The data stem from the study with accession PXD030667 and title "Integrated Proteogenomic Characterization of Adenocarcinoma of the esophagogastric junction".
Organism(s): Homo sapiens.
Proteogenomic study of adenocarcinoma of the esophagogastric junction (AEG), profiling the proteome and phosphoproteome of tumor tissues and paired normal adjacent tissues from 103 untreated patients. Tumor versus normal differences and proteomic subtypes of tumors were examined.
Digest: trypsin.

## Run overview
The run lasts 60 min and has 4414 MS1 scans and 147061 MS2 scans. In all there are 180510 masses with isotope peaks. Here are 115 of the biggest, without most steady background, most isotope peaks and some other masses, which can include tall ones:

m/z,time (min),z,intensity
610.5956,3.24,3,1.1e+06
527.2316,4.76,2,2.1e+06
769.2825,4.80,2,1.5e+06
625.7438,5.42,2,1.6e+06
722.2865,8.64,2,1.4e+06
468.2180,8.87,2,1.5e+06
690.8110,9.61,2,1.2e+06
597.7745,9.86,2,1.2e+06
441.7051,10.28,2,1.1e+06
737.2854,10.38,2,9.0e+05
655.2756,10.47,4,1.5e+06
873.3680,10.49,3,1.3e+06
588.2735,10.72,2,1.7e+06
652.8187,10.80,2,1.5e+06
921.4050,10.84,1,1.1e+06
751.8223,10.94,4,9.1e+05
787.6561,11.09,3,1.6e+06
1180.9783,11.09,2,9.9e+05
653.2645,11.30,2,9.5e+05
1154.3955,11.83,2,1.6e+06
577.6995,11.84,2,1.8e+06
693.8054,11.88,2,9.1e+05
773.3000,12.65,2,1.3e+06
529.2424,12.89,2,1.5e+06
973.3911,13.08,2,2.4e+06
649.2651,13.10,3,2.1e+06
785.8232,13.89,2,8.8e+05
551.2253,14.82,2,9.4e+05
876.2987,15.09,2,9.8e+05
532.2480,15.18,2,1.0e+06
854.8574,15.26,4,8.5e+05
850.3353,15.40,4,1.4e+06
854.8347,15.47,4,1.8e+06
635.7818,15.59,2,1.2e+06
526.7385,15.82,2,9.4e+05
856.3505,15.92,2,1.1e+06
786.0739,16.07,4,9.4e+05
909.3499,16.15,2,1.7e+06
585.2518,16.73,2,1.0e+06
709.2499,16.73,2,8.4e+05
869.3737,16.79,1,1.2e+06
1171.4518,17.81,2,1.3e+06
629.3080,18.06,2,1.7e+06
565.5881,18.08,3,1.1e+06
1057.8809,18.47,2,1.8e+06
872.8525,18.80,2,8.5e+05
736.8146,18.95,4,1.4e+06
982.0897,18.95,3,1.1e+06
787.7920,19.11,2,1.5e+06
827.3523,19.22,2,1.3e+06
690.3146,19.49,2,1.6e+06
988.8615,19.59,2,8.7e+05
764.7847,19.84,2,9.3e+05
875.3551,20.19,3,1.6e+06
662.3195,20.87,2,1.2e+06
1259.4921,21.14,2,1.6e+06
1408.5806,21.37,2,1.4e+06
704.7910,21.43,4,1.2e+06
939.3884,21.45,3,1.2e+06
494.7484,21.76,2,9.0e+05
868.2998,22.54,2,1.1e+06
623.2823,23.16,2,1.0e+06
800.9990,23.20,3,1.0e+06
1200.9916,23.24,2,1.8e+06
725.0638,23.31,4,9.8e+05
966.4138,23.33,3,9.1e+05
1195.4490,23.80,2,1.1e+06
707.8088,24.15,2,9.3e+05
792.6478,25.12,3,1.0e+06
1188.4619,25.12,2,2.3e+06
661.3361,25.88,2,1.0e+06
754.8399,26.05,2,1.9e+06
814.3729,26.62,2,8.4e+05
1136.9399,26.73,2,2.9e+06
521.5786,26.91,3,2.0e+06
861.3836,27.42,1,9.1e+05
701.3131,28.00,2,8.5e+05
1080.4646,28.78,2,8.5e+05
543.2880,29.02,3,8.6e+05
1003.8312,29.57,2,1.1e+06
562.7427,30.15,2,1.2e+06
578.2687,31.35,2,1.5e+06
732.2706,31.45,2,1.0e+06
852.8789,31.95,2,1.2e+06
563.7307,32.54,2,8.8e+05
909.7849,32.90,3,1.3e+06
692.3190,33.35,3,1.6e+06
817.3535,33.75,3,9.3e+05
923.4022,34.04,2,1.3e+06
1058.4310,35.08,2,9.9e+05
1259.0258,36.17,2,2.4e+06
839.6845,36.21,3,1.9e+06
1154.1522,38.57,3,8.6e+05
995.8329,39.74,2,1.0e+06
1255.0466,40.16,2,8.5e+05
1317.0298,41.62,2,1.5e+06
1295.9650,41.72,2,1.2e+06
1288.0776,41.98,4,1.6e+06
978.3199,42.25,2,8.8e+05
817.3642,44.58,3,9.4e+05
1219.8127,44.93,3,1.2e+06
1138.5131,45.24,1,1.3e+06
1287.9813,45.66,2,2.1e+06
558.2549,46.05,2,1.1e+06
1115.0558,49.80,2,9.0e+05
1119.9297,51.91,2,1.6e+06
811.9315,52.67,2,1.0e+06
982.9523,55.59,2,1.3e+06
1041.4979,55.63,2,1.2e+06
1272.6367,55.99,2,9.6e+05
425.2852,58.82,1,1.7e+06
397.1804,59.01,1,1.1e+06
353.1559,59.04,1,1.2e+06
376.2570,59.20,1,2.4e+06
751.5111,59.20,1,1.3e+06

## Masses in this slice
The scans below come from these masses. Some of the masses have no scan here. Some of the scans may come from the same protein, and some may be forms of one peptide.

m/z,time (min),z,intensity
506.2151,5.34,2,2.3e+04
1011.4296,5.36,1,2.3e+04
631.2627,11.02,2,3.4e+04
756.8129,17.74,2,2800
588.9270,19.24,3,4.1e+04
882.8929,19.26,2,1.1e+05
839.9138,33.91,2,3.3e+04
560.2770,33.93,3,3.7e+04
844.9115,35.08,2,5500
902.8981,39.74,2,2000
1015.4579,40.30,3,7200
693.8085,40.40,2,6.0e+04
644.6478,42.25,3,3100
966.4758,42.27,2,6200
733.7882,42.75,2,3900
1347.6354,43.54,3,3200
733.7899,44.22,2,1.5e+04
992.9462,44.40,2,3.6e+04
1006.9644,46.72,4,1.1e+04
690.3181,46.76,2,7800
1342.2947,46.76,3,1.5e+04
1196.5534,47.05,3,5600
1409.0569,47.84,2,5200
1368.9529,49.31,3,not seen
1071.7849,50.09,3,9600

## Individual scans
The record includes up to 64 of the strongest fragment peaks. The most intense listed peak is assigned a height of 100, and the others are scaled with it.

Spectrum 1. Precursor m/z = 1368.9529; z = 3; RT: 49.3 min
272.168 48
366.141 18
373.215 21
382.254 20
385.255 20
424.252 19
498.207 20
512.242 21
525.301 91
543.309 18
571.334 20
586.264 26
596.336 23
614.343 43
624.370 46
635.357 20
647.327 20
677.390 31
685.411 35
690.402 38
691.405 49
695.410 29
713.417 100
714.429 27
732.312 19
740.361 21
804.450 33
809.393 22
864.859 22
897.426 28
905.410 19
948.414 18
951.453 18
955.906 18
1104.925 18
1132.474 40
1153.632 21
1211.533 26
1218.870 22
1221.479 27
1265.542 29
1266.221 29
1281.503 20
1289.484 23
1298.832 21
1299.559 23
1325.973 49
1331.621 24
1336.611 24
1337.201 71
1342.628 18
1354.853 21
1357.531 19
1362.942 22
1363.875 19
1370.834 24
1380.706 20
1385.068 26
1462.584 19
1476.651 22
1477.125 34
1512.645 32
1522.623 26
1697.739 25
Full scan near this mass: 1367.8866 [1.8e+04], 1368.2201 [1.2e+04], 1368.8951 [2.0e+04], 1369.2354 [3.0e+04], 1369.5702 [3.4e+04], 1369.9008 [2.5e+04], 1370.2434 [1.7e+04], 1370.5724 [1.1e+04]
Peak annotations: -
Ranking: no confident match

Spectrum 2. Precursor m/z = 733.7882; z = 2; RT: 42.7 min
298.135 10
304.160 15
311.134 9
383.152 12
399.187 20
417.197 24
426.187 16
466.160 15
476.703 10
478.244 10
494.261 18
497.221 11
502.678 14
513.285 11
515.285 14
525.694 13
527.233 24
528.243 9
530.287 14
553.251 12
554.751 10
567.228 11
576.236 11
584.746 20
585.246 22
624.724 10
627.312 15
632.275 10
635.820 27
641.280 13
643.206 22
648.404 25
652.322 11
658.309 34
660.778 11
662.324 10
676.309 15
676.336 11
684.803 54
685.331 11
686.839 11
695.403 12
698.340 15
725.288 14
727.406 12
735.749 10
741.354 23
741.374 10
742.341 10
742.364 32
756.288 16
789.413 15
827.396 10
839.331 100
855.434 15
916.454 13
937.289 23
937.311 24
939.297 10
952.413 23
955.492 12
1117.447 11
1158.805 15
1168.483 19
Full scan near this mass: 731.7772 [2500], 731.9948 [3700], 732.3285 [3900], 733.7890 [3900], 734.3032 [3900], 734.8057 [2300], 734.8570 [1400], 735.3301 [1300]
Peak annotations:
y2	304.160
y5	643.206
y6	756.288
y7	937.311
y8++	525.694
b4	417.197
b5	530.287
y6-H3PO4	658.309
y7-H3PO4	839.331
y8-H3PO4	952.413
y8-H3PO4++	476.703
y9-H3PO4++	527.233
y10-H3PO4	1168.483
y10-H3PO4++	584.746
y10-H2O++	624.724
y11-H3PO4++	641.280
b3-H2O	298.135
b4-H2O	399.187
precursor-H3PO4++	684.803
precursor-NH3++	725.288
y10-H3PO4++ 13C	585.246
Ranking:
1) SLDTIT[+79.9663]LS[+79.9663]GDER (99%)
Source protein: Tandem C2 domains nuclear protein (TC2N, Q8N9U0)

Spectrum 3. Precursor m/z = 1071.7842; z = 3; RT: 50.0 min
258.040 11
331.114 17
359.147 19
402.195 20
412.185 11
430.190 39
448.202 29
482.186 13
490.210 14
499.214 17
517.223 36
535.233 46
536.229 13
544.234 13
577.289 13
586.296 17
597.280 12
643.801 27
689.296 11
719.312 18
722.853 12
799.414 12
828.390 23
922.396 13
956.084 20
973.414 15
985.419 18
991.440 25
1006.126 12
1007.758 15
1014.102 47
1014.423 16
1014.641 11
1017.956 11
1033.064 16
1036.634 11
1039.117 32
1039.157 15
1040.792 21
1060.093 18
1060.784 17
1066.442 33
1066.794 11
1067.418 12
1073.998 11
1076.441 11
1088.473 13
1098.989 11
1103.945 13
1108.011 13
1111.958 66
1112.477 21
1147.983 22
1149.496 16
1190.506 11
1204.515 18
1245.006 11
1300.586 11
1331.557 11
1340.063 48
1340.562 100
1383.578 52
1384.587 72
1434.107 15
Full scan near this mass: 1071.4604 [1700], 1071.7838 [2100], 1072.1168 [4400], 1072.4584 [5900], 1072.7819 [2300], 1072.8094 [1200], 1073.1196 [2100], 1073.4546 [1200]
Peak annotations:
y5	689.296
y9++	586.296
y10++	643.801
y19++	1111.958
y21++	1204.515
y24++	1340.063
y25++	1383.578
b5	448.202
b6	535.233
b8	719.312
b11	991.440
b12	1088.473
y9-H2O++	577.289
y24-NH3++	1331.557
b5-H2O	430.190
b6-H2O	517.223
b11-H2O	973.414
precursor-H3PO4+++	1039.117
y24++ 13C	1340.562
Ranking:
1) SSSSVSPSSNAPGSC[+57.0215]S[+79.9663]PDGVDQQLLDDFHR (80%)
2) SSSSVSPSSNAPGS[+79.9663]C[+57.0215]SPDGVDQQLLDDFHR (10%)
Source protein: Tyrosine-protein phosphatase non-receptor type 3 (PTPN3, P26045)

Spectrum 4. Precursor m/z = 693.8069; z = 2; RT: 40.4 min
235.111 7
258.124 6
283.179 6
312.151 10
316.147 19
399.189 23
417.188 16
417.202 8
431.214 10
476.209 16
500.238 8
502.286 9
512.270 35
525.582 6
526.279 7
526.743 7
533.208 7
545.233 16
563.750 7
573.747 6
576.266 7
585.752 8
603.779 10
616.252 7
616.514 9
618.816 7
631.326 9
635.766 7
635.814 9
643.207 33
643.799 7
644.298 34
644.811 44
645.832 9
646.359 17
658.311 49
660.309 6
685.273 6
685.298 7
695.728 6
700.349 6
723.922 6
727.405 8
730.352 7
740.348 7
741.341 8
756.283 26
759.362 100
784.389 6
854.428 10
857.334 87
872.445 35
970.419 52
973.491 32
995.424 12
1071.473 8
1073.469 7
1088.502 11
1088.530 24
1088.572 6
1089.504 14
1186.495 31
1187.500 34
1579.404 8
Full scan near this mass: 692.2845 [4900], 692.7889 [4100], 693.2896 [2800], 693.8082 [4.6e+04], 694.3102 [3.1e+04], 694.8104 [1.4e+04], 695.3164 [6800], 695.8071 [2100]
Compared with scan 2, this peptide measures about 79.96 Da lighter. The peaks in common include that scan's b4, y5 and y6. Shifted by that mass: scan 2's y7 to 857.334.
Peak annotations:
y4	476.209
y5	643.207
y6	756.283
y7	857.334
y8	970.419
y9	1071.473
y10	1186.495
b3	316.147
b4	417.202
b6	631.326
y5-H3PO4	545.233
y6-H3PO4	658.311
y7-H3PO4	759.362
y8-H3PO4	872.445
y9-H3PO4	973.491
y10-H3PO4	1088.530
b4-H2O	399.189
b5-H2O	512.270
precursor-H3PO4++	644.811
precursor-NH3++	685.298
int. DTIT	431.214
y10 13C	1187.500
Ranking:
1) SLDTITLS[+79.9663]GDER (99%)
Source protein: Tandem C2 domains nuclear protein (TC2N, Q8N9U0)

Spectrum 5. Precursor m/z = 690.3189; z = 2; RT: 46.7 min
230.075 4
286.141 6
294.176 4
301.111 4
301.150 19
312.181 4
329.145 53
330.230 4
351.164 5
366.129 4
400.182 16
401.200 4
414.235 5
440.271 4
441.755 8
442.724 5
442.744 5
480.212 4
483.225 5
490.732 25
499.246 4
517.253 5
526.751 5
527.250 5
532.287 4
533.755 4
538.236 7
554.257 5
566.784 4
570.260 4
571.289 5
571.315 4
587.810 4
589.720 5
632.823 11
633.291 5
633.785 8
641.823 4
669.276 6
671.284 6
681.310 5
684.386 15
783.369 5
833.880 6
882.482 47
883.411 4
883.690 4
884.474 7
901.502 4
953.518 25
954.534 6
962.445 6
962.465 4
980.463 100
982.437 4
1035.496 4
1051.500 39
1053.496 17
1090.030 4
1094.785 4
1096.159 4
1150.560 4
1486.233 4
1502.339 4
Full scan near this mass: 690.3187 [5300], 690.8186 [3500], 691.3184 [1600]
Peak annotations:
y4	538.236
y5	669.276
y7	883.411
y8	980.463
y8++	490.732
y9	1051.500
y10	1150.560
y11++	633.291
b2	230.075
b3	329.145
b4	400.182
y6-H3PO4	684.386
y8-H3PO4	882.482
y8-H2O	962.445
y8-H3PO4++	441.755
y9-H3PO4	953.518
y9-H2O++	517.253
y10-H2O++	566.784
b5-NH3	480.212
a3	301.150
precursor-H2O++	681.310
int. DVA	286.141
Ranking:
1) NDVAPTLMS[+79.9663]VPR (99%)
Source protein: Cadherin-1 (CDH1, P12830)

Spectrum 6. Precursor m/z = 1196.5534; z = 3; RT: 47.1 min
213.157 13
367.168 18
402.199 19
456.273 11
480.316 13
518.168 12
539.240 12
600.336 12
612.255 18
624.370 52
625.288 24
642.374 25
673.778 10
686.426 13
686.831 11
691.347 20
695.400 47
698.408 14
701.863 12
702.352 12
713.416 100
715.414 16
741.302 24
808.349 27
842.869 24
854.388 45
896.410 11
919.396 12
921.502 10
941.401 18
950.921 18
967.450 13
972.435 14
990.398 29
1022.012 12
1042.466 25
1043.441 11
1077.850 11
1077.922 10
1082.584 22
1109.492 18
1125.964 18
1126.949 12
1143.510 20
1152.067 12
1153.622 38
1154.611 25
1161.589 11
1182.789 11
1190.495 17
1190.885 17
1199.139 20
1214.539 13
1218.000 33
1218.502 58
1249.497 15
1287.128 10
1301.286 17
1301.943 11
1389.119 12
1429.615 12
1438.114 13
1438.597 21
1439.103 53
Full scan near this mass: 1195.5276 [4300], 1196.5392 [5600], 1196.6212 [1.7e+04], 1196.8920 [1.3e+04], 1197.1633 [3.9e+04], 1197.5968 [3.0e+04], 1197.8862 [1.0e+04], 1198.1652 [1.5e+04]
Peak annotations:
y3	367.168
y5	612.255
y6	741.302
y7	854.388
y8	941.401
y9	1042.466
y10	1143.510
y11	1214.539
y18++	990.398
y21++	1125.964
y23++	1218.000
y28++	1438.114
b2	213.157
b5	456.273
b7	642.374
b8	713.416
b12	1082.584
b13	1153.622
y28-H3PO4++	1389.119
y28-NH3++	1429.615
b7-H2O	624.370
b8-H2O	695.400
precursor-NH3+++	1190.885
y23++ 13C	1218.502
Ranking:
1) IVVGSSVAPGNTAPSPSSPTS[+79.9663]PTSDATTSLEMNNPH (50%)
2) IVVGSSVAPGNTAPSPSSPTSPTS[+79.9663]DATTSLEMNNPH (20%)
3) IVVGSSVAPGNTAPSPSSPTSPT[+79.9663]SDATTSLEMNNPH (10%)
4) IVVGSSVAPGNTAPSPSSPT[+79.9663]SPTSDATTSLEMNNPH (5%)
5) anything else (15%)
Source protein: Protein numb homolog (NUMB, P49757)

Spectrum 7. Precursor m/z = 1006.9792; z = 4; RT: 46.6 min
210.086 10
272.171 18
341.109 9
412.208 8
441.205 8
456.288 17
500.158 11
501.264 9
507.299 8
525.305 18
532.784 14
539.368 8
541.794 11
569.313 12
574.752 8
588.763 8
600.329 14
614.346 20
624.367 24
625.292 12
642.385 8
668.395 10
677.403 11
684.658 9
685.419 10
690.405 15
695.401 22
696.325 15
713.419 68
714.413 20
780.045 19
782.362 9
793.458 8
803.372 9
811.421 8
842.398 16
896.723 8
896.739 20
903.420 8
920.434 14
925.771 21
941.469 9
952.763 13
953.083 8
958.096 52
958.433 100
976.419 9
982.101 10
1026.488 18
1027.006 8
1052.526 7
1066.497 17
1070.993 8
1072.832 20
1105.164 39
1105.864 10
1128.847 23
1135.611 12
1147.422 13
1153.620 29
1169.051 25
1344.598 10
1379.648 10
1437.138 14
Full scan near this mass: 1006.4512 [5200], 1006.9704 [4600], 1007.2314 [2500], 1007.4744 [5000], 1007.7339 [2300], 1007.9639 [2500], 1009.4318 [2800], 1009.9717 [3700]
Peak annotations:
y2	272.171
y6	690.405
y19++	1026.488
y19+++	684.658
y22++	1169.051
y25++	1344.598
y25+++	896.739
y27+++	958.096
b5	456.288
b7	642.385
b8	713.419
b13	1153.620
b6-H2O	525.305
b7-H2O	624.367
b8-H2O	695.401
b13-H2O	1135.611
a8	685.419
int. PGNTA	441.205
y27+++ 13C	958.433
Ranking:
1) IVVGSSVAPGNTAPSPSS[+79.9663]PTSPTSDATTSLEMNNPHAIPR (35%)
2) IVVGSSVAPGNTAPS[+79.9663]PSSPTSPTSDATTSLEMNNPHAIPR (10%)
3) IVVGSSVAPGNTAPSPS[+79.9663]SPTSPTSDATTSLEMNNPHAIPR (5%)
4) anything else (50%)
Source protein: Protein numb homolog (NUMB, P49757), if the peptide is right

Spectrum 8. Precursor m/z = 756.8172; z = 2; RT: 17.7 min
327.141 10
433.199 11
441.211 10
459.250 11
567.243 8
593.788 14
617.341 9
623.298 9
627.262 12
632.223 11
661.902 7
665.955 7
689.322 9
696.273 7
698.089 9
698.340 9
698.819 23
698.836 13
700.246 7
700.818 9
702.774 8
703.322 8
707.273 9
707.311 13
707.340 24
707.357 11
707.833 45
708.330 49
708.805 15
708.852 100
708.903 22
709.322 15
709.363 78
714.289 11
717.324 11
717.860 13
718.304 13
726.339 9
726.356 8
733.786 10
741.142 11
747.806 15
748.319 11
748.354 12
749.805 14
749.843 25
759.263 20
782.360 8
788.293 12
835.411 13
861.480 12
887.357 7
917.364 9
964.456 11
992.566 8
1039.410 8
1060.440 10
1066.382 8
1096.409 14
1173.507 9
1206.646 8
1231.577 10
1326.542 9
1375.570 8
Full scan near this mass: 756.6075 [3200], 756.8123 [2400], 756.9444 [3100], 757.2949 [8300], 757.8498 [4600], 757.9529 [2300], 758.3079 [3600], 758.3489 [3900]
Peak annotations:
y7	707.340
y10	1060.440
y11	1173.507
y13	1375.570
y7-H2O	689.322
b7-H3PO4	708.330
b7-H2O	788.293
precursor-H3PO4++	707.833
precursor-H2O++	747.806
precursor-NH3++	748.319
Ranking:
1) HDSLS[+79.9663]SVPSSSSSR (25%)
2) HDSLSS[+79.9663]VPSSSSSR (20%)
3) HDSLSSVPS[+79.9663]SSSSR (15%)
4) HDSLSSVPSSSS[+79.9663]SR (10%)
5) anything else (30%)
Source protein: Tandem C2 domains nuclear protein (TC2N, Q8N9U0), if the peptide is right

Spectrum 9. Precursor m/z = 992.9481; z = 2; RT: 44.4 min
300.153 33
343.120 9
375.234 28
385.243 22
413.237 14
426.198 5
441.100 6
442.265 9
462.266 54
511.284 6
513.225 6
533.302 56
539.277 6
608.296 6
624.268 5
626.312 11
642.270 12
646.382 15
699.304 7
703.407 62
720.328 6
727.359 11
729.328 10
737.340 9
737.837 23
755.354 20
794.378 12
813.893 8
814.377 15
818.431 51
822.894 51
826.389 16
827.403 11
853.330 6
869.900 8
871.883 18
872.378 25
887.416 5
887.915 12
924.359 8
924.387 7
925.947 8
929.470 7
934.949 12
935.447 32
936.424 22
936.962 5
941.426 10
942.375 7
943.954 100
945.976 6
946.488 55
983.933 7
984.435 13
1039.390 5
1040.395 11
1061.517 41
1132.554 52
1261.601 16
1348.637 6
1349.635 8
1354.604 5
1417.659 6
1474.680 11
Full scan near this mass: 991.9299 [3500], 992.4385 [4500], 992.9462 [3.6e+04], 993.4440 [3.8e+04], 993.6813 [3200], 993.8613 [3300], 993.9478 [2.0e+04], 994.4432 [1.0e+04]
Peak annotations:
y3	375.234
y4	462.266
y5	533.302
y6	646.382
y7	703.407
y8	818.431
y9	946.488
y10	1061.517
y11	1132.554
y12	1261.601
y13	1348.637
y17++	871.883
b3	300.153
b4	413.237
b8	853.330
b9	924.359
b10	1039.390
y9-NH3	929.470
y14-H3PO4	1417.659
y15-H3PO4	1474.680
y15-H3PO4++	737.837
y16-H3PO4++	794.378
y17-H3PO4++	822.894
y18-H3PO4++	887.416
b6-H3PO4	539.277
b7-H3PO4	626.312
b8-H3PO4	755.354
b9-H3PO4	826.389
b10-H3PO4	941.426
b14-H3PO4	1354.604
a4	385.243
precursor-H3PO4++	943.954
precursor-H2O++	983.933
precursor-NH3++	984.435
int. GS[+79.9663]SE	441.100
y17++ 13C	872.378
y13 13C	1349.635
Ranking:
1) LEGLGS[+79.9663]SEADQDGLASTVR (90%)
2) LEGLGSS[+79.9663]EADQDGLASTVR (10%)
Source protein: Cytoskeleton-associated protein 4 (CKAP4, Q07065)

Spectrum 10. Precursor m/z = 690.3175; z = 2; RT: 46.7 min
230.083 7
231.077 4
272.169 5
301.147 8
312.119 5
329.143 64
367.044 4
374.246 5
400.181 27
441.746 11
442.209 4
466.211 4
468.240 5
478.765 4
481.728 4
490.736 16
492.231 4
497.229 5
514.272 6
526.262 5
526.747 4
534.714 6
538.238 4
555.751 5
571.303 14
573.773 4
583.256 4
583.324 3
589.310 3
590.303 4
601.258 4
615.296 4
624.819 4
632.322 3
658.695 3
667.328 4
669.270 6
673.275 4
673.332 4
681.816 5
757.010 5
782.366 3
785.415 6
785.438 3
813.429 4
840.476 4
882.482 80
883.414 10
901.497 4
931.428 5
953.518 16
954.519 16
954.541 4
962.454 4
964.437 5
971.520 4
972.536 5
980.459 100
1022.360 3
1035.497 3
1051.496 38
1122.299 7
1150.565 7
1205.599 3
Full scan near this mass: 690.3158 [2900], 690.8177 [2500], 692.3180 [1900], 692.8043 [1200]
The same precursor as scan 5 and at about the same time. Recurring here: scan 5's b4, y4, y5, y7, y8, y8++, y9 and y10.
Peak annotations:
y2	272.169
y4	538.238
y5	669.270
y6	782.366
y7	883.414
y7++	442.209
y8	980.459
y8++	490.736
y9	1051.496
y9++	526.262
y10	1150.565
b3	329.143
b4	400.181
b5	497.229
y5-H3PO4	571.303
y7-H3PO4	785.438
y8-H3PO4	882.482
y8-H2O	962.454
y8-H3PO4++	441.746
y8-H2O++	481.728
y9-H3PO4	953.518
b3-NH3	312.119
a3	301.147
precursor-NH3++	681.816
y9-H3PO4 13C	954.519
Ranking:
1) NDVAPTLMS[+79.9663]VPR (99%)
Source protein: Cadherin-1 (CDH1, P12830)

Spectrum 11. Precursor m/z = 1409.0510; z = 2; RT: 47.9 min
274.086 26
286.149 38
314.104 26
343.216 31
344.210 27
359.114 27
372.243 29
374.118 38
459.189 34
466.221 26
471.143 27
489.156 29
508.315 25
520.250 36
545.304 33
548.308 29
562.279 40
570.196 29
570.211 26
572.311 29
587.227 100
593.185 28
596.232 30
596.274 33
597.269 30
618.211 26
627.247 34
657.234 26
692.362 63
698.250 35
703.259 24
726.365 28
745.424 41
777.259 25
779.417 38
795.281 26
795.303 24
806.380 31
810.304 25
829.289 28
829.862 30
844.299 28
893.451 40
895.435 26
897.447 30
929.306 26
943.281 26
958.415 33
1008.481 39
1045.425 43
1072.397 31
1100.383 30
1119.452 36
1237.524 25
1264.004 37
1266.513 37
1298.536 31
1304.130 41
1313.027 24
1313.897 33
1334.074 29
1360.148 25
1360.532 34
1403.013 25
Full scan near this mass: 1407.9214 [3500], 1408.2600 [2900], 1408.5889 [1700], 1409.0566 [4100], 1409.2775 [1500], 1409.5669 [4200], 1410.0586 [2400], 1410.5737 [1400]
Peak annotations:
y5	545.304
y6	692.362
y7	779.417
y8	893.451
y9	1008.481
b5	587.227
b8	958.415
b9	1045.425
b5-NH3	570.211
b6-H2O	698.250
int. EDE	374.118
Ranking:
1) VENEDEELSSS[+79.9663]TES[+79.9663]IDNSFSSPVR (20%)
2) VENEDEELSS[+79.9663]STES[+79.9663]IDNSFSSPVR (20%)
3) VENEDEELS[+79.9663]SSTES[+79.9663]IDNSFSSPVR (15%)
4) VENEDEELSSST[+79.9663]ES[+79.9663]IDNSFSSPVR (10%)
5) anything else (35%)
Source protein: Phosphatidylinositol 4-kinase beta (PI4KB, Q9UBF8), if the peptide is right

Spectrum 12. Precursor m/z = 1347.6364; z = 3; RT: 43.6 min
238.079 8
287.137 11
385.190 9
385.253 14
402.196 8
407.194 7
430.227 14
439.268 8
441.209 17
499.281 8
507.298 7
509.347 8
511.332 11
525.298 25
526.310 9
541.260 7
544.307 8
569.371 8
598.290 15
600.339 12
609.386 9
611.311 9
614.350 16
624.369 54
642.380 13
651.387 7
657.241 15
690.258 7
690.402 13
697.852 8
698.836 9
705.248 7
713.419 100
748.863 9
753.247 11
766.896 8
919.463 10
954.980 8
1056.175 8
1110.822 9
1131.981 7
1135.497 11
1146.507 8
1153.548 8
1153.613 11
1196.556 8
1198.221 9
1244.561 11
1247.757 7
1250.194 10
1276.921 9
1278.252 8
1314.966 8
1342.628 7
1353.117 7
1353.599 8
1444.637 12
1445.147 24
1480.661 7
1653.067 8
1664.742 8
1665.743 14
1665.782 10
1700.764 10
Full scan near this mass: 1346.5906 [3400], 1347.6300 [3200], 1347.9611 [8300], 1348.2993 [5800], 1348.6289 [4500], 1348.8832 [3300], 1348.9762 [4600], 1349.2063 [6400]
Peak annotations:
y3	385.253
y6	690.402
y12++	697.852
y27++	1444.637
y32++	1664.742
y38+++	1276.921
b7	642.380
b8	713.419
b13	1153.613
y4-NH3	439.268
b6-H2O	525.298
b7-H2O	624.369
precursor-H3PO4+++	1314.966
int. NTA	287.137
int. PGNTA	441.209
y27++ 13C	1445.147
Ranking:
1) IVVGSSVAPGNTAPSPSSPTS[+79.9663]PTSDATTSLEM[+15.9949]NNPHAIPR (15%)
2) IVVGSSVAPGNTAPSPSS[+79.9663]PTSPTSDATTSLEM[+15.9949]NNPHAIPR (10%)
3) IVVGSSVAPGNTAPS[+79.9663]PSSPTSPTSDATTSLEM[+15.9949]NNPHAIPR (10%)
4) IVVGSSVAPGNTAPSPSSPTSPTSDATTS[+79.9663]LEM[+15.9949]NNPHAIPR (5%)
5) anything else (60%)
Source protein: Protein numb homolog (NUMB, P49757), if the peptide is right

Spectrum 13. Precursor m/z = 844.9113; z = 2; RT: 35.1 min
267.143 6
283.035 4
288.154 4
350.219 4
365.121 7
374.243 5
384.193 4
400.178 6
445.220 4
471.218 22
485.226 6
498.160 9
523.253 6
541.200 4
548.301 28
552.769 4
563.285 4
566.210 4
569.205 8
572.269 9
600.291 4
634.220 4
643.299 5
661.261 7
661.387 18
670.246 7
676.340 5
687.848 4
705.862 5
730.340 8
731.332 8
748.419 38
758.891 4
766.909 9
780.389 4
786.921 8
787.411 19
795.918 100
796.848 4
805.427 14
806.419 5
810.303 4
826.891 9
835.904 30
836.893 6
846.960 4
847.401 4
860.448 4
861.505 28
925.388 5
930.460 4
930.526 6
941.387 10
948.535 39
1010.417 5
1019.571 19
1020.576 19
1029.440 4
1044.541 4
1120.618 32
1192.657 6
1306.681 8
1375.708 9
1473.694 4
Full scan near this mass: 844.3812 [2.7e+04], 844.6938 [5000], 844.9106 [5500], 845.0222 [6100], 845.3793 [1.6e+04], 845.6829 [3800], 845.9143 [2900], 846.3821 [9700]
Peak annotations:
y3	374.243
y5	548.301
y6	661.387
y7	748.419
y8	861.505
y9	948.535
y10	1019.571
y11	1120.618
y13	1306.681
y14	1473.694
b4	498.160
b6	670.246
b9	941.387
y9-H2O	930.526
y14-H3PO4	1375.708
b3-H2O	365.121
b4-H3PO4	400.178
b5-H3PO4	471.218
b6-H3PO4	572.269
b7-H3PO4	643.299
b8-H3PO4	730.340
b8-H2O	810.303
b10-H3PO4	930.460
b10-H2O	1010.417
precursor-H3PO4++	795.918
precursor-H2O++	835.904
int. SIS	288.154
y10 13C	1020.576
Ranking:
1) SKS[+79.9663]DATASISLSSNLK (90%)
2) S[+79.9663]KSDATASISLSSNLK (10%)
Source protein: Phosphatidylinositol 4-kinase beta (PI4KB, Q9UBF8)

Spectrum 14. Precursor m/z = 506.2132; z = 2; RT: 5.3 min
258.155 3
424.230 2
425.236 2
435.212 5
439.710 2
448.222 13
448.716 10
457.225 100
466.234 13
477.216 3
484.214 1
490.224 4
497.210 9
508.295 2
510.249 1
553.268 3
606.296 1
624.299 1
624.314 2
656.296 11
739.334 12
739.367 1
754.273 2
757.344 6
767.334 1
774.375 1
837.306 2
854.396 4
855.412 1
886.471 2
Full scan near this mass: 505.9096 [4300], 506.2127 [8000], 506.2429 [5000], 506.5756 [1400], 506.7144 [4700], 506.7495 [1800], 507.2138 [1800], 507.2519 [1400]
Peak annotations:
y4	490.224
y6	754.273
b2	258.155
b7	837.306
y6-H3PO4	656.296
y7-H3PO4	757.344
b4-H3PO4	424.230
b5-H3PO4	553.268
b6-H3PO4	624.314
b7-H3PO4	739.334
precursor-H3PO4++	457.225
precursor-H2O++	497.210
Ranking:
1) RTPS[+79.9663]EADR (99%)
Source protein: Protein numb homolog (NUMB, P49757)

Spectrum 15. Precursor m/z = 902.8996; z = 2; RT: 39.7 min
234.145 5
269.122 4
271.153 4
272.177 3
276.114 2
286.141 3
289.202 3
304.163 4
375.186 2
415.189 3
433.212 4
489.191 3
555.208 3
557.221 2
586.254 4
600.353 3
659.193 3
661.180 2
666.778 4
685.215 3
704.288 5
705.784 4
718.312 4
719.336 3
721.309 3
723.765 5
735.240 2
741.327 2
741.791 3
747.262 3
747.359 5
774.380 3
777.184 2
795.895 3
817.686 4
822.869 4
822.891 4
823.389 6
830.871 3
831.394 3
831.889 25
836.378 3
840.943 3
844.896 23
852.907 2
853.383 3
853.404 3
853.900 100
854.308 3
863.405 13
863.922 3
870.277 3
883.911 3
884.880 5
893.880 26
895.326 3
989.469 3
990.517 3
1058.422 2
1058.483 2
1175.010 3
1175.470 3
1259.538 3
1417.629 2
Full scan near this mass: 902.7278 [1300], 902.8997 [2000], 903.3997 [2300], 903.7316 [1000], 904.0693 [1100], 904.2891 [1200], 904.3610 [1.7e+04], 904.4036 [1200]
Peak annotations:
y2	304.163
y3	433.212
y6	747.359
b8	1058.422
y3-H2O	415.189
b2-NH3	269.122
b6-H3PO4	718.312
b7-H3PO4	831.394
precursor-H3PO4++	853.900
precursor-H2O++	893.880
Ranking:
1) ERDFTS[+79.9663]LENTVEER (65%)
2) ERDFT[+79.9663]SLENTVEER (20%)
Source protein: Cytoskeleton-associated protein 4 (CKAP4, Q07065)

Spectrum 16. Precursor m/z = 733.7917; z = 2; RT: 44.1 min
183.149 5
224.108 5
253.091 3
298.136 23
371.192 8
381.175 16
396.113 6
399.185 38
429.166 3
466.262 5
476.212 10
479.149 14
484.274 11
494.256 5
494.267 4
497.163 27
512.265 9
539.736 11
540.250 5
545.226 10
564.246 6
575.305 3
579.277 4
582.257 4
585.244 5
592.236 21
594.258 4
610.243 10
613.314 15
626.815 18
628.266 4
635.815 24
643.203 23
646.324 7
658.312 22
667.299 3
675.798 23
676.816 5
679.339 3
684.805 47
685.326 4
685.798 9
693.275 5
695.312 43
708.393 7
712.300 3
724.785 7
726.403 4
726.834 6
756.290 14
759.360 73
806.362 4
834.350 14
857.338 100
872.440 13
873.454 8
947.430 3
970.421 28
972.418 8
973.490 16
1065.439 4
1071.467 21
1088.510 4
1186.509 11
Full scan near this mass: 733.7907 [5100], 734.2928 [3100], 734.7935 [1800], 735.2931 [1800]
Against scan 4, this peptide measures about 79.97 Da heavier. Recurring here: scan 4's y4, y5, y6, y7, y8, y9 and y10. Shifted by that mass: that scan's b3 to 396.113, b4 to 497.163.
Peak annotations:
y4	476.212
y5	643.203
y6	756.290
y7	857.338
y7++	429.166
y8	970.421
y9	1071.467
y10	1186.509
b3	396.113
b4	497.163
b5	610.243
y5-H3PO4	545.226
y6-H3PO4	658.312
y7-H3PO4	759.360
y8-H3PO4	872.440
y9-H3PO4	973.490
y10-H3PO4	1088.510
y10-NH3++	585.244
b3-H3PO4	298.136
b4-H3PO4	399.185
b4-H2O	479.149
b5-H3PO4	512.265
b5-H2O	592.236
b6-H3PO4	613.314
b6-H2O	693.275
b7-H3PO4	726.403
b7-H2O	806.362
b10-H3PO4	1065.439
a2	253.091
precursor-H3PO4++	684.805
precursor-H2O++	724.785
Ranking:
1) S[+79.9663]LDTITLS[+79.9663]GDER (99%)
Source protein: Tandem C2 domains nuclear protein (TC2N, Q8N9U0)

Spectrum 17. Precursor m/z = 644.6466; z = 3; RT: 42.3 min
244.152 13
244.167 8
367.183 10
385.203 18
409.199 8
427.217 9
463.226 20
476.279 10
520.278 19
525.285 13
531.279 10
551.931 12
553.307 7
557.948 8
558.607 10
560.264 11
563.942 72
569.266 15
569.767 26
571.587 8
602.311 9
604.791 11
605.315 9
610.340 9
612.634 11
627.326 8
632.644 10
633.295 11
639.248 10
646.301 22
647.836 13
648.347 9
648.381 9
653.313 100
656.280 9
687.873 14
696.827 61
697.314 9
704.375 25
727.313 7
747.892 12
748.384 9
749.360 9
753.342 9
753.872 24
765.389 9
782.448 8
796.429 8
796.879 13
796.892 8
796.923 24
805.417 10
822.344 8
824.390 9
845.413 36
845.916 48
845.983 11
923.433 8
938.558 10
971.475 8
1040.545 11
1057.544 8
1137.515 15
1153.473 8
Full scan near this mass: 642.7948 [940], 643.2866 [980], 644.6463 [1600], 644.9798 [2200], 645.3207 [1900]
Peak annotations:
y4++	244.152
y7	824.390
y8++	463.226
y10	1137.515
y10++	569.266
y11++	604.791
y12++	653.313
y13++	696.827
y15++	796.892
y16++	845.413
y16+++	563.942
b4	427.217
b6	627.326
y6-H2O	749.360
y10-H3PO4++	520.278
y10-H2O++	560.264
y13-H3PO4++	647.836
y14-H3PO4++	704.375
y15-H3PO4++	747.892
y16-H3PO4++	796.429
int. PSLS	385.203
y16++ 13C	845.916
Ranking:
1) ELPSLSPAPDTGLS[+79.9663]PSKR (90%)
2) ELPSLSPAPDTGLSPS[+79.9663]KR (5%)
Source protein: Phosphatidylinositol 4-kinase beta (PI4KB, Q9UBF8)

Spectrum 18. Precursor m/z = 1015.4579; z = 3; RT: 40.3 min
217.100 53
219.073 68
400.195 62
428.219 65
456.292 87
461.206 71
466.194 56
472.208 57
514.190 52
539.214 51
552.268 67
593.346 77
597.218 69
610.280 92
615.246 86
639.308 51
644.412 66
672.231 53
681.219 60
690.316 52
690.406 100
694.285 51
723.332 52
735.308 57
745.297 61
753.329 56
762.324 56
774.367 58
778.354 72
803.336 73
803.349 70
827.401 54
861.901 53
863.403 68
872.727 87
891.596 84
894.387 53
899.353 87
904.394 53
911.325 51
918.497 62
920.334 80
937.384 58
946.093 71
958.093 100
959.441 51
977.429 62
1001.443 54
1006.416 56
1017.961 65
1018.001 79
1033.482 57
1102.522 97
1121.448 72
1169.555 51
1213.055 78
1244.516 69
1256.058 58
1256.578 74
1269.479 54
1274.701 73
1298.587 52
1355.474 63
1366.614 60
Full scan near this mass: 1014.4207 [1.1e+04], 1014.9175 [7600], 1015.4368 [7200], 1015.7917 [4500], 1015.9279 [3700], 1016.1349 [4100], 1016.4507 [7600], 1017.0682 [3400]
Peak annotations:
y4	456.292
y5	593.346
y6	690.406
y8	918.497
y27+++	958.093
y19-NH3++	1018.001
b7-H3PO4	610.280
b15-H3PO4	1366.614
Ranking:
1) TAPS[+79.9663]PSSPTSPTSDATTSLEMNNPHAIPR (15%)
2) TAPSPSS[+79.9663]PTSPTSDATTSLEMNNPHAIPR (10%)
3) T[+79.9663]APSPSSPTSPTSDATTSLEMNNPHAIPR (5%)
4) TAPSPSSPTS[+79.9663]PTSDATTSLEMNNPHAIPR (5%)
5) anything else (65%)
Source protein: Protein numb homolog (NUMB, P49757), if the peptide is right

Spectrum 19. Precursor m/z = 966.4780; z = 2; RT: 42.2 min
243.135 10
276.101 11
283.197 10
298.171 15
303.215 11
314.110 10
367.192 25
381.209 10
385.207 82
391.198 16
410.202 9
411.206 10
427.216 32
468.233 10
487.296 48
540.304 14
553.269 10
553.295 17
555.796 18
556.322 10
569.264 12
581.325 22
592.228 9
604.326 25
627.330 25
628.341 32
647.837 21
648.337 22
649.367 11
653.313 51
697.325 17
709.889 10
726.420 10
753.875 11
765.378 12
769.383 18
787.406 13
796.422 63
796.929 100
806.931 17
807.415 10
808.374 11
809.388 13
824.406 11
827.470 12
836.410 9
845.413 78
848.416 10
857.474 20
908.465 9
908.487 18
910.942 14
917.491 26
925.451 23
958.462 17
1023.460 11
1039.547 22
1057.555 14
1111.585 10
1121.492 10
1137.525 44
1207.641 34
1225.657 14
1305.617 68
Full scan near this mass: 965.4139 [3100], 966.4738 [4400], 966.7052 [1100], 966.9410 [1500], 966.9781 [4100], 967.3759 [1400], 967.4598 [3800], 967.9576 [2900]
The same neutral mass as scan 17, in a different charge state and at about the same time. The peaks in common include that scan's b4, b6, y7, y10, y10++, y12++ and y16++.
Peak annotations:
y2	303.215
y4	487.296
y7	824.406
y8	925.451
y10	1137.525
y10++	569.264
y12	1305.617
y12++	653.313
y16++	845.413
b2	243.135
b4	427.216
b5	540.304
b6	627.330
y5-H3PO4	556.322
y7-H3PO4	726.420
y8-H3PO4	827.470
y9-NH3	1023.460
y10-H3PO4	1039.547
y11-H3PO4++	555.796
y12-H3PO4	1207.641
y12-H3PO4++	604.326
y13-H3PO4++	647.837
y16-H3PO4++	796.422
y16-H2O++	836.410
precursor-H3PO4++	917.491
int. PSLS	385.207
int. PSLSPA	553.295
y13-H3PO4++ 13C	648.337
y16-H3PO4++ 13C	796.929
Ranking:
1) ELPSLSPAPDTGLS[+79.9663]PSKR (98%)
Source protein: Phosphatidylinositol 4-kinase beta (PI4KB, Q9UBF8)

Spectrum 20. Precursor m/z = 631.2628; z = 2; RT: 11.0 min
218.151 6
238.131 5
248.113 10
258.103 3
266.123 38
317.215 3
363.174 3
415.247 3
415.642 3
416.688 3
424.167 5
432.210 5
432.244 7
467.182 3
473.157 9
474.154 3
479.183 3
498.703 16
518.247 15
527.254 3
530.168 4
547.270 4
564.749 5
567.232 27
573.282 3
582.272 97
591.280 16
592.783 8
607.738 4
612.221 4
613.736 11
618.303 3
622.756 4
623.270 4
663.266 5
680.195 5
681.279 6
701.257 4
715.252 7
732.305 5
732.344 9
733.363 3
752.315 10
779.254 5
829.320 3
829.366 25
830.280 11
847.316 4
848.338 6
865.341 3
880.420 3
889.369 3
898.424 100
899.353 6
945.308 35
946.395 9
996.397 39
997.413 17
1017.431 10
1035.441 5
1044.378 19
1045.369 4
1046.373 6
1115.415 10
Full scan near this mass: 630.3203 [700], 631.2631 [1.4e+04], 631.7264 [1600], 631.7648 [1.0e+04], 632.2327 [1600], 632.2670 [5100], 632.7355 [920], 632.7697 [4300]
Peak annotations:
y2	218.151
y3	317.215
y4	432.244
y5	547.270
y6	618.303
y8	732.344
y9	899.353
y10	996.397
y10++	498.703
y11++	567.232
b3	266.123
b4	363.174
b5	530.168
b8	715.252
b9	830.280
b9++	415.642
b10	945.308
b10++	473.157
b11	1044.378
b12	1115.415
y10-H3PO4	898.424
y11-H3PO4++	518.247
b3-H2O	248.113
b9-H3PO4	732.305
b10-H3PO4++	424.167
b11-H3PO4	946.395
b12-H3PO4	1017.431
a3	238.131
precursor-H3PO4++	582.272
precursor-NH3++	622.756
Ranking:
1) GAHPS[+79.9663]GGADDVAK (99%)
Source protein: Cytoskeleton-associated protein 4 (CKAP4, Q07065)

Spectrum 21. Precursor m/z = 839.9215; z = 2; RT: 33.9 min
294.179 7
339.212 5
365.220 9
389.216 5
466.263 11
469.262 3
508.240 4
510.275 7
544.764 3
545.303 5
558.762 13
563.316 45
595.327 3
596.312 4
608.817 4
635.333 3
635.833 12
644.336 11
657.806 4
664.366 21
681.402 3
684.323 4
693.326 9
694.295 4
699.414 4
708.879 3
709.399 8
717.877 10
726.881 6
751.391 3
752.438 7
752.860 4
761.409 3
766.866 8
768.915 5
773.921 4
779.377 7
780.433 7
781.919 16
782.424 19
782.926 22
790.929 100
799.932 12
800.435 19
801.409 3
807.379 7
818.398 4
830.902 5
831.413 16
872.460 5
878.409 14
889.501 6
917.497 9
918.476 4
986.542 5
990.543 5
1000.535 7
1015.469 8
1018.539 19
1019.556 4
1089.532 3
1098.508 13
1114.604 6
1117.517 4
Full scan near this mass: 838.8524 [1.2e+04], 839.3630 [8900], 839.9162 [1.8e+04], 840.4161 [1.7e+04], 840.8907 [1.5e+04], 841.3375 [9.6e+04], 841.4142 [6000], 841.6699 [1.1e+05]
Peak annotations:
y2	294.179
y3	365.220
y4	466.263
y5	563.316
y6	664.366
y8	872.460
b5	694.295
b6	807.379
b7	878.409
b8	1015.469
b8++	508.240
b9++	558.762
b11++	657.806
b12++	693.326
b13++	766.866
y5-H2O	545.303
y13-H2O++	752.860
b3-H3PO4	339.212
b5-H3PO4	596.312
b6-H3PO4	709.399
b7-H3PO4	780.433
b8-H3PO4	917.497
b9-H3PO4	1018.539
b9-H2O	1098.508
b11-H3PO4++	608.817
b12-H3PO4++	644.336
b12-H2O++	684.323
b13-H3PO4++	717.877
a6	779.377
precursor-H3PO4++	790.929
precursor-H2O++	830.902
precursor-NH3++	831.413
Ranking:
1) RLS[+79.9663]EQLAHTPTAFK (99%)
Source protein: Phosphatidylinositol 4-kinase beta (PI4KB, Q9UBF8)

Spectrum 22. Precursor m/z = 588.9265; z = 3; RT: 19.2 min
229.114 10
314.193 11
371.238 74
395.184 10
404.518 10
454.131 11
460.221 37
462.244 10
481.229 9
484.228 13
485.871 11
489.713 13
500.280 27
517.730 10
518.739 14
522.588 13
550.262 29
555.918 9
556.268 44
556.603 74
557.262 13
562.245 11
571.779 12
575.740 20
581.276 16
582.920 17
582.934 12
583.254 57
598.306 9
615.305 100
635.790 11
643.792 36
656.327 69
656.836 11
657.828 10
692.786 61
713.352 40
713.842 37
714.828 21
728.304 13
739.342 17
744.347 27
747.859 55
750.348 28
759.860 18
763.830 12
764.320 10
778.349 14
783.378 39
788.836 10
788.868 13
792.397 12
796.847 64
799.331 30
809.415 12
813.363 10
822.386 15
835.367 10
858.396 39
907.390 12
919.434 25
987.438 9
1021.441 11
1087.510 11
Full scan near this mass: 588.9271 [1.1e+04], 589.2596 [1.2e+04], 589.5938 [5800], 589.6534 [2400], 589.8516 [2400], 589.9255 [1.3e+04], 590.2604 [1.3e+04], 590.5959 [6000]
Peak annotations:
y3	371.238
y4	500.280
y5	615.305
y6	744.347
y7	858.396
y8	987.438
y11++	656.327
y12++	713.352
y13++	796.847
b4	454.131
b7	778.349
b8	907.390
b9	1021.441
b10++	575.740
y13-H3PO4++	747.859
y14-H3PO4++	783.378
b8-H3PO4	809.415
a7	750.348
precursor-H3PO4+++	556.268
precursor-H2O+++	582.934
precursor-NH3+++	583.254
precursor-H3PO4+++ 13C	556.603
Ranking:
1) TAS[+79.9663]NPKVENEDEPVR (99%)
Source protein: a variant or close relative of Phosphatidylinositol 4-kinase beta (PI4KB, Q9UBF8)

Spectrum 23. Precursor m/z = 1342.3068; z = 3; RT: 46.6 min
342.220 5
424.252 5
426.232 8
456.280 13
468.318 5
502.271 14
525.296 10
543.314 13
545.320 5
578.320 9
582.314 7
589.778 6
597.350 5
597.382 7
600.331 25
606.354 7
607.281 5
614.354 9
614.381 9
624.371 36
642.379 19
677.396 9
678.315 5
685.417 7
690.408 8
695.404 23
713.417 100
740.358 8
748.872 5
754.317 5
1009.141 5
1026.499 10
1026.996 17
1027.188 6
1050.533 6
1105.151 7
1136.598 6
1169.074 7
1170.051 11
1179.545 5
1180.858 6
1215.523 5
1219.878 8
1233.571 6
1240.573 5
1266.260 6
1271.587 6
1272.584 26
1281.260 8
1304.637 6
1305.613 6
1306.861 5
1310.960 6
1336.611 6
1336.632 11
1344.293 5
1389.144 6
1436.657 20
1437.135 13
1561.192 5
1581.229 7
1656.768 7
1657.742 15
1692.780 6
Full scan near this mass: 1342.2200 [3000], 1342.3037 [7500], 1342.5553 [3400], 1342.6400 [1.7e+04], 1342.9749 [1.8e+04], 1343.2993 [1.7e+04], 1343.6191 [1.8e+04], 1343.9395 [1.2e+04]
Peak annotations:
y6	690.408
y13++	740.358
y19++	1026.499
y22++	1169.074
y25++	1304.637
y27++	1436.657
y32++	1656.768
y38+++	1271.587
b5	456.280
b6	543.314
b7	642.379
b8	713.417
y34-H3PO4++	1692.780
b6-H2O	525.296
b7-H2O	624.371
b8-H2O	695.404
b13-NH3	1136.598
precursor-NH3+++	1336.632
y19++ 13C	1026.996
Ranking:
1) IVVGSSVAPGNTAPS[+79.9663]PSSPTSPTSDATTSLEMNNPHAIPR (50%)
2) IVVGSSVAPGNTAPSPSS[+79.9663]PTSPTSDATTSLEMNNPHAIPR (25%)
3) IVVGSSVAPGNTAPSPS[+79.9663]SPTSPTSDATTSLEMNNPHAIPR (5%)
4) IVVGSSVAPGNTAPSPSSPTS[+79.9663]PTSDATTSLEMNNPHAIPR (5%)
Source protein: Protein numb homolog (NUMB, P49757)

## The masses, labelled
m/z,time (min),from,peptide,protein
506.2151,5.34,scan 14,RTPS[+79.9663]EADR,NUMB
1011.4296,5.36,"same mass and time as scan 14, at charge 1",RTPS[+79.9663]EADR,NUMB
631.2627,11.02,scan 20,GAHPS[+79.9663]GGADDVAK,CKAP4
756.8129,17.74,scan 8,HDSLS[+79.9663]SVPSSSSSR (only a guess),"TC2N, if the peptide is right"
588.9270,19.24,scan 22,TAS[+79.9663]NPKVENEDEPVR,a variant or close relative of PI4KB
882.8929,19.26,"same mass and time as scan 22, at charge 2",TAS[+79.9663]NPKVENEDEPVR,a variant or close relative of PI4KB
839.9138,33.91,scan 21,RLS[+79.9663]EQLAHTPTAFK,PI4KB
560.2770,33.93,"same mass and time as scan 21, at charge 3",RLS[+79.9663]EQLAHTPTAFK,PI4KB
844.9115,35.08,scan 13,SKS[+79.9663]DATASISLSSNLK (site uncertain),PI4KB
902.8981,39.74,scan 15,ERDFTS[+79.9663]LENTVEER (site uncertain),CKAP4
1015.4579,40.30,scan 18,TAPS[+79.9663]PSSPTSPTSDATTSLEMNNPHAIPR (only a guess),"NUMB, if the peptide is right"
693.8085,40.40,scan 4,SLDTITLS[+79.9663]GDER,TC2N
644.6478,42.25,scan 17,ELPSLSPAPDTGLS[+79.9663]PSKR (site uncertain),PI4KB
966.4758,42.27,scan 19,ELPSLSPAPDTGLS[+79.9663]PSKR,PI4KB
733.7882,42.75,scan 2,SLDTIT[+79.9663]LS[+79.9663]GDER,TC2N
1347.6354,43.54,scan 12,IVVGSSVAPGNTAPSPSSPTS[+79.9663]PTSDATTSLEM[+15.9949]NNPHAIPR (only a guess),"NUMB, if the peptide is right"
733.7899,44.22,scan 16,S[+79.9663]LDTITLS[+79.9663]GDER,TC2N
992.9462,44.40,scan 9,LEGLGS[+79.9663]SEADQDGLASTVR (site uncertain),CKAP4
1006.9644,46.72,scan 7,IVVGSSVAPGNTAPSPSS[+79.9663]PTSPTSDATTSLEMNNPHAIPR (only a guess),"NUMB, if the peptide is right"
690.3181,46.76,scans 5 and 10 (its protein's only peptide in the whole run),NDVAPTLMS[+79.9663]VPR,CDH1 (rests on one peptide)
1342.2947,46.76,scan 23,IVVGSSVAPGNTAPS[+79.9663]PSSPTSPTSDATTSLEMNNPHAIPR (site uncertain),NUMB
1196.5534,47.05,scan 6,IVVGSSVAPGNTAPSPSSPTS[+79.9663]PTSDATTSLEMNNPH (site uncertain),NUMB
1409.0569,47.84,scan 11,VENEDEELSSS[+79.9663]TES[+79.9663]IDNSFSSPVR (only a guess),"PI4KB, if the peptide is right"
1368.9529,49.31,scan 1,unassigned,-
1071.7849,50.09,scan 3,SSSSVSPSSNAPGSC[+57.0215]S[+79.9663]PDGVDQQLLDDFHR (site uncertain),PTPN3

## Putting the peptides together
- Scans 6, 14 and 23: 3 peptides of Protein numb homolog (NUMB, P49757). These scans cover residues 224-263 and 435-442 of its 651 residues. Scans 7, 12 and 18 may belong here too.
- Scans 9, 15 and 20: 3 peptides of Cytoskeleton-associated protein 4 (CKAP4, Q07065). These scans cover residues 22-34, 227-240 and 455-473 of its 602 residues.
- Scans 13, 17, 19, 21 and 22: 4 peptides of Phosphatidylinositol 4-kinase beta (PI4KB, Q9UBF8) or of its close relatives. Scan 11 may belong here too.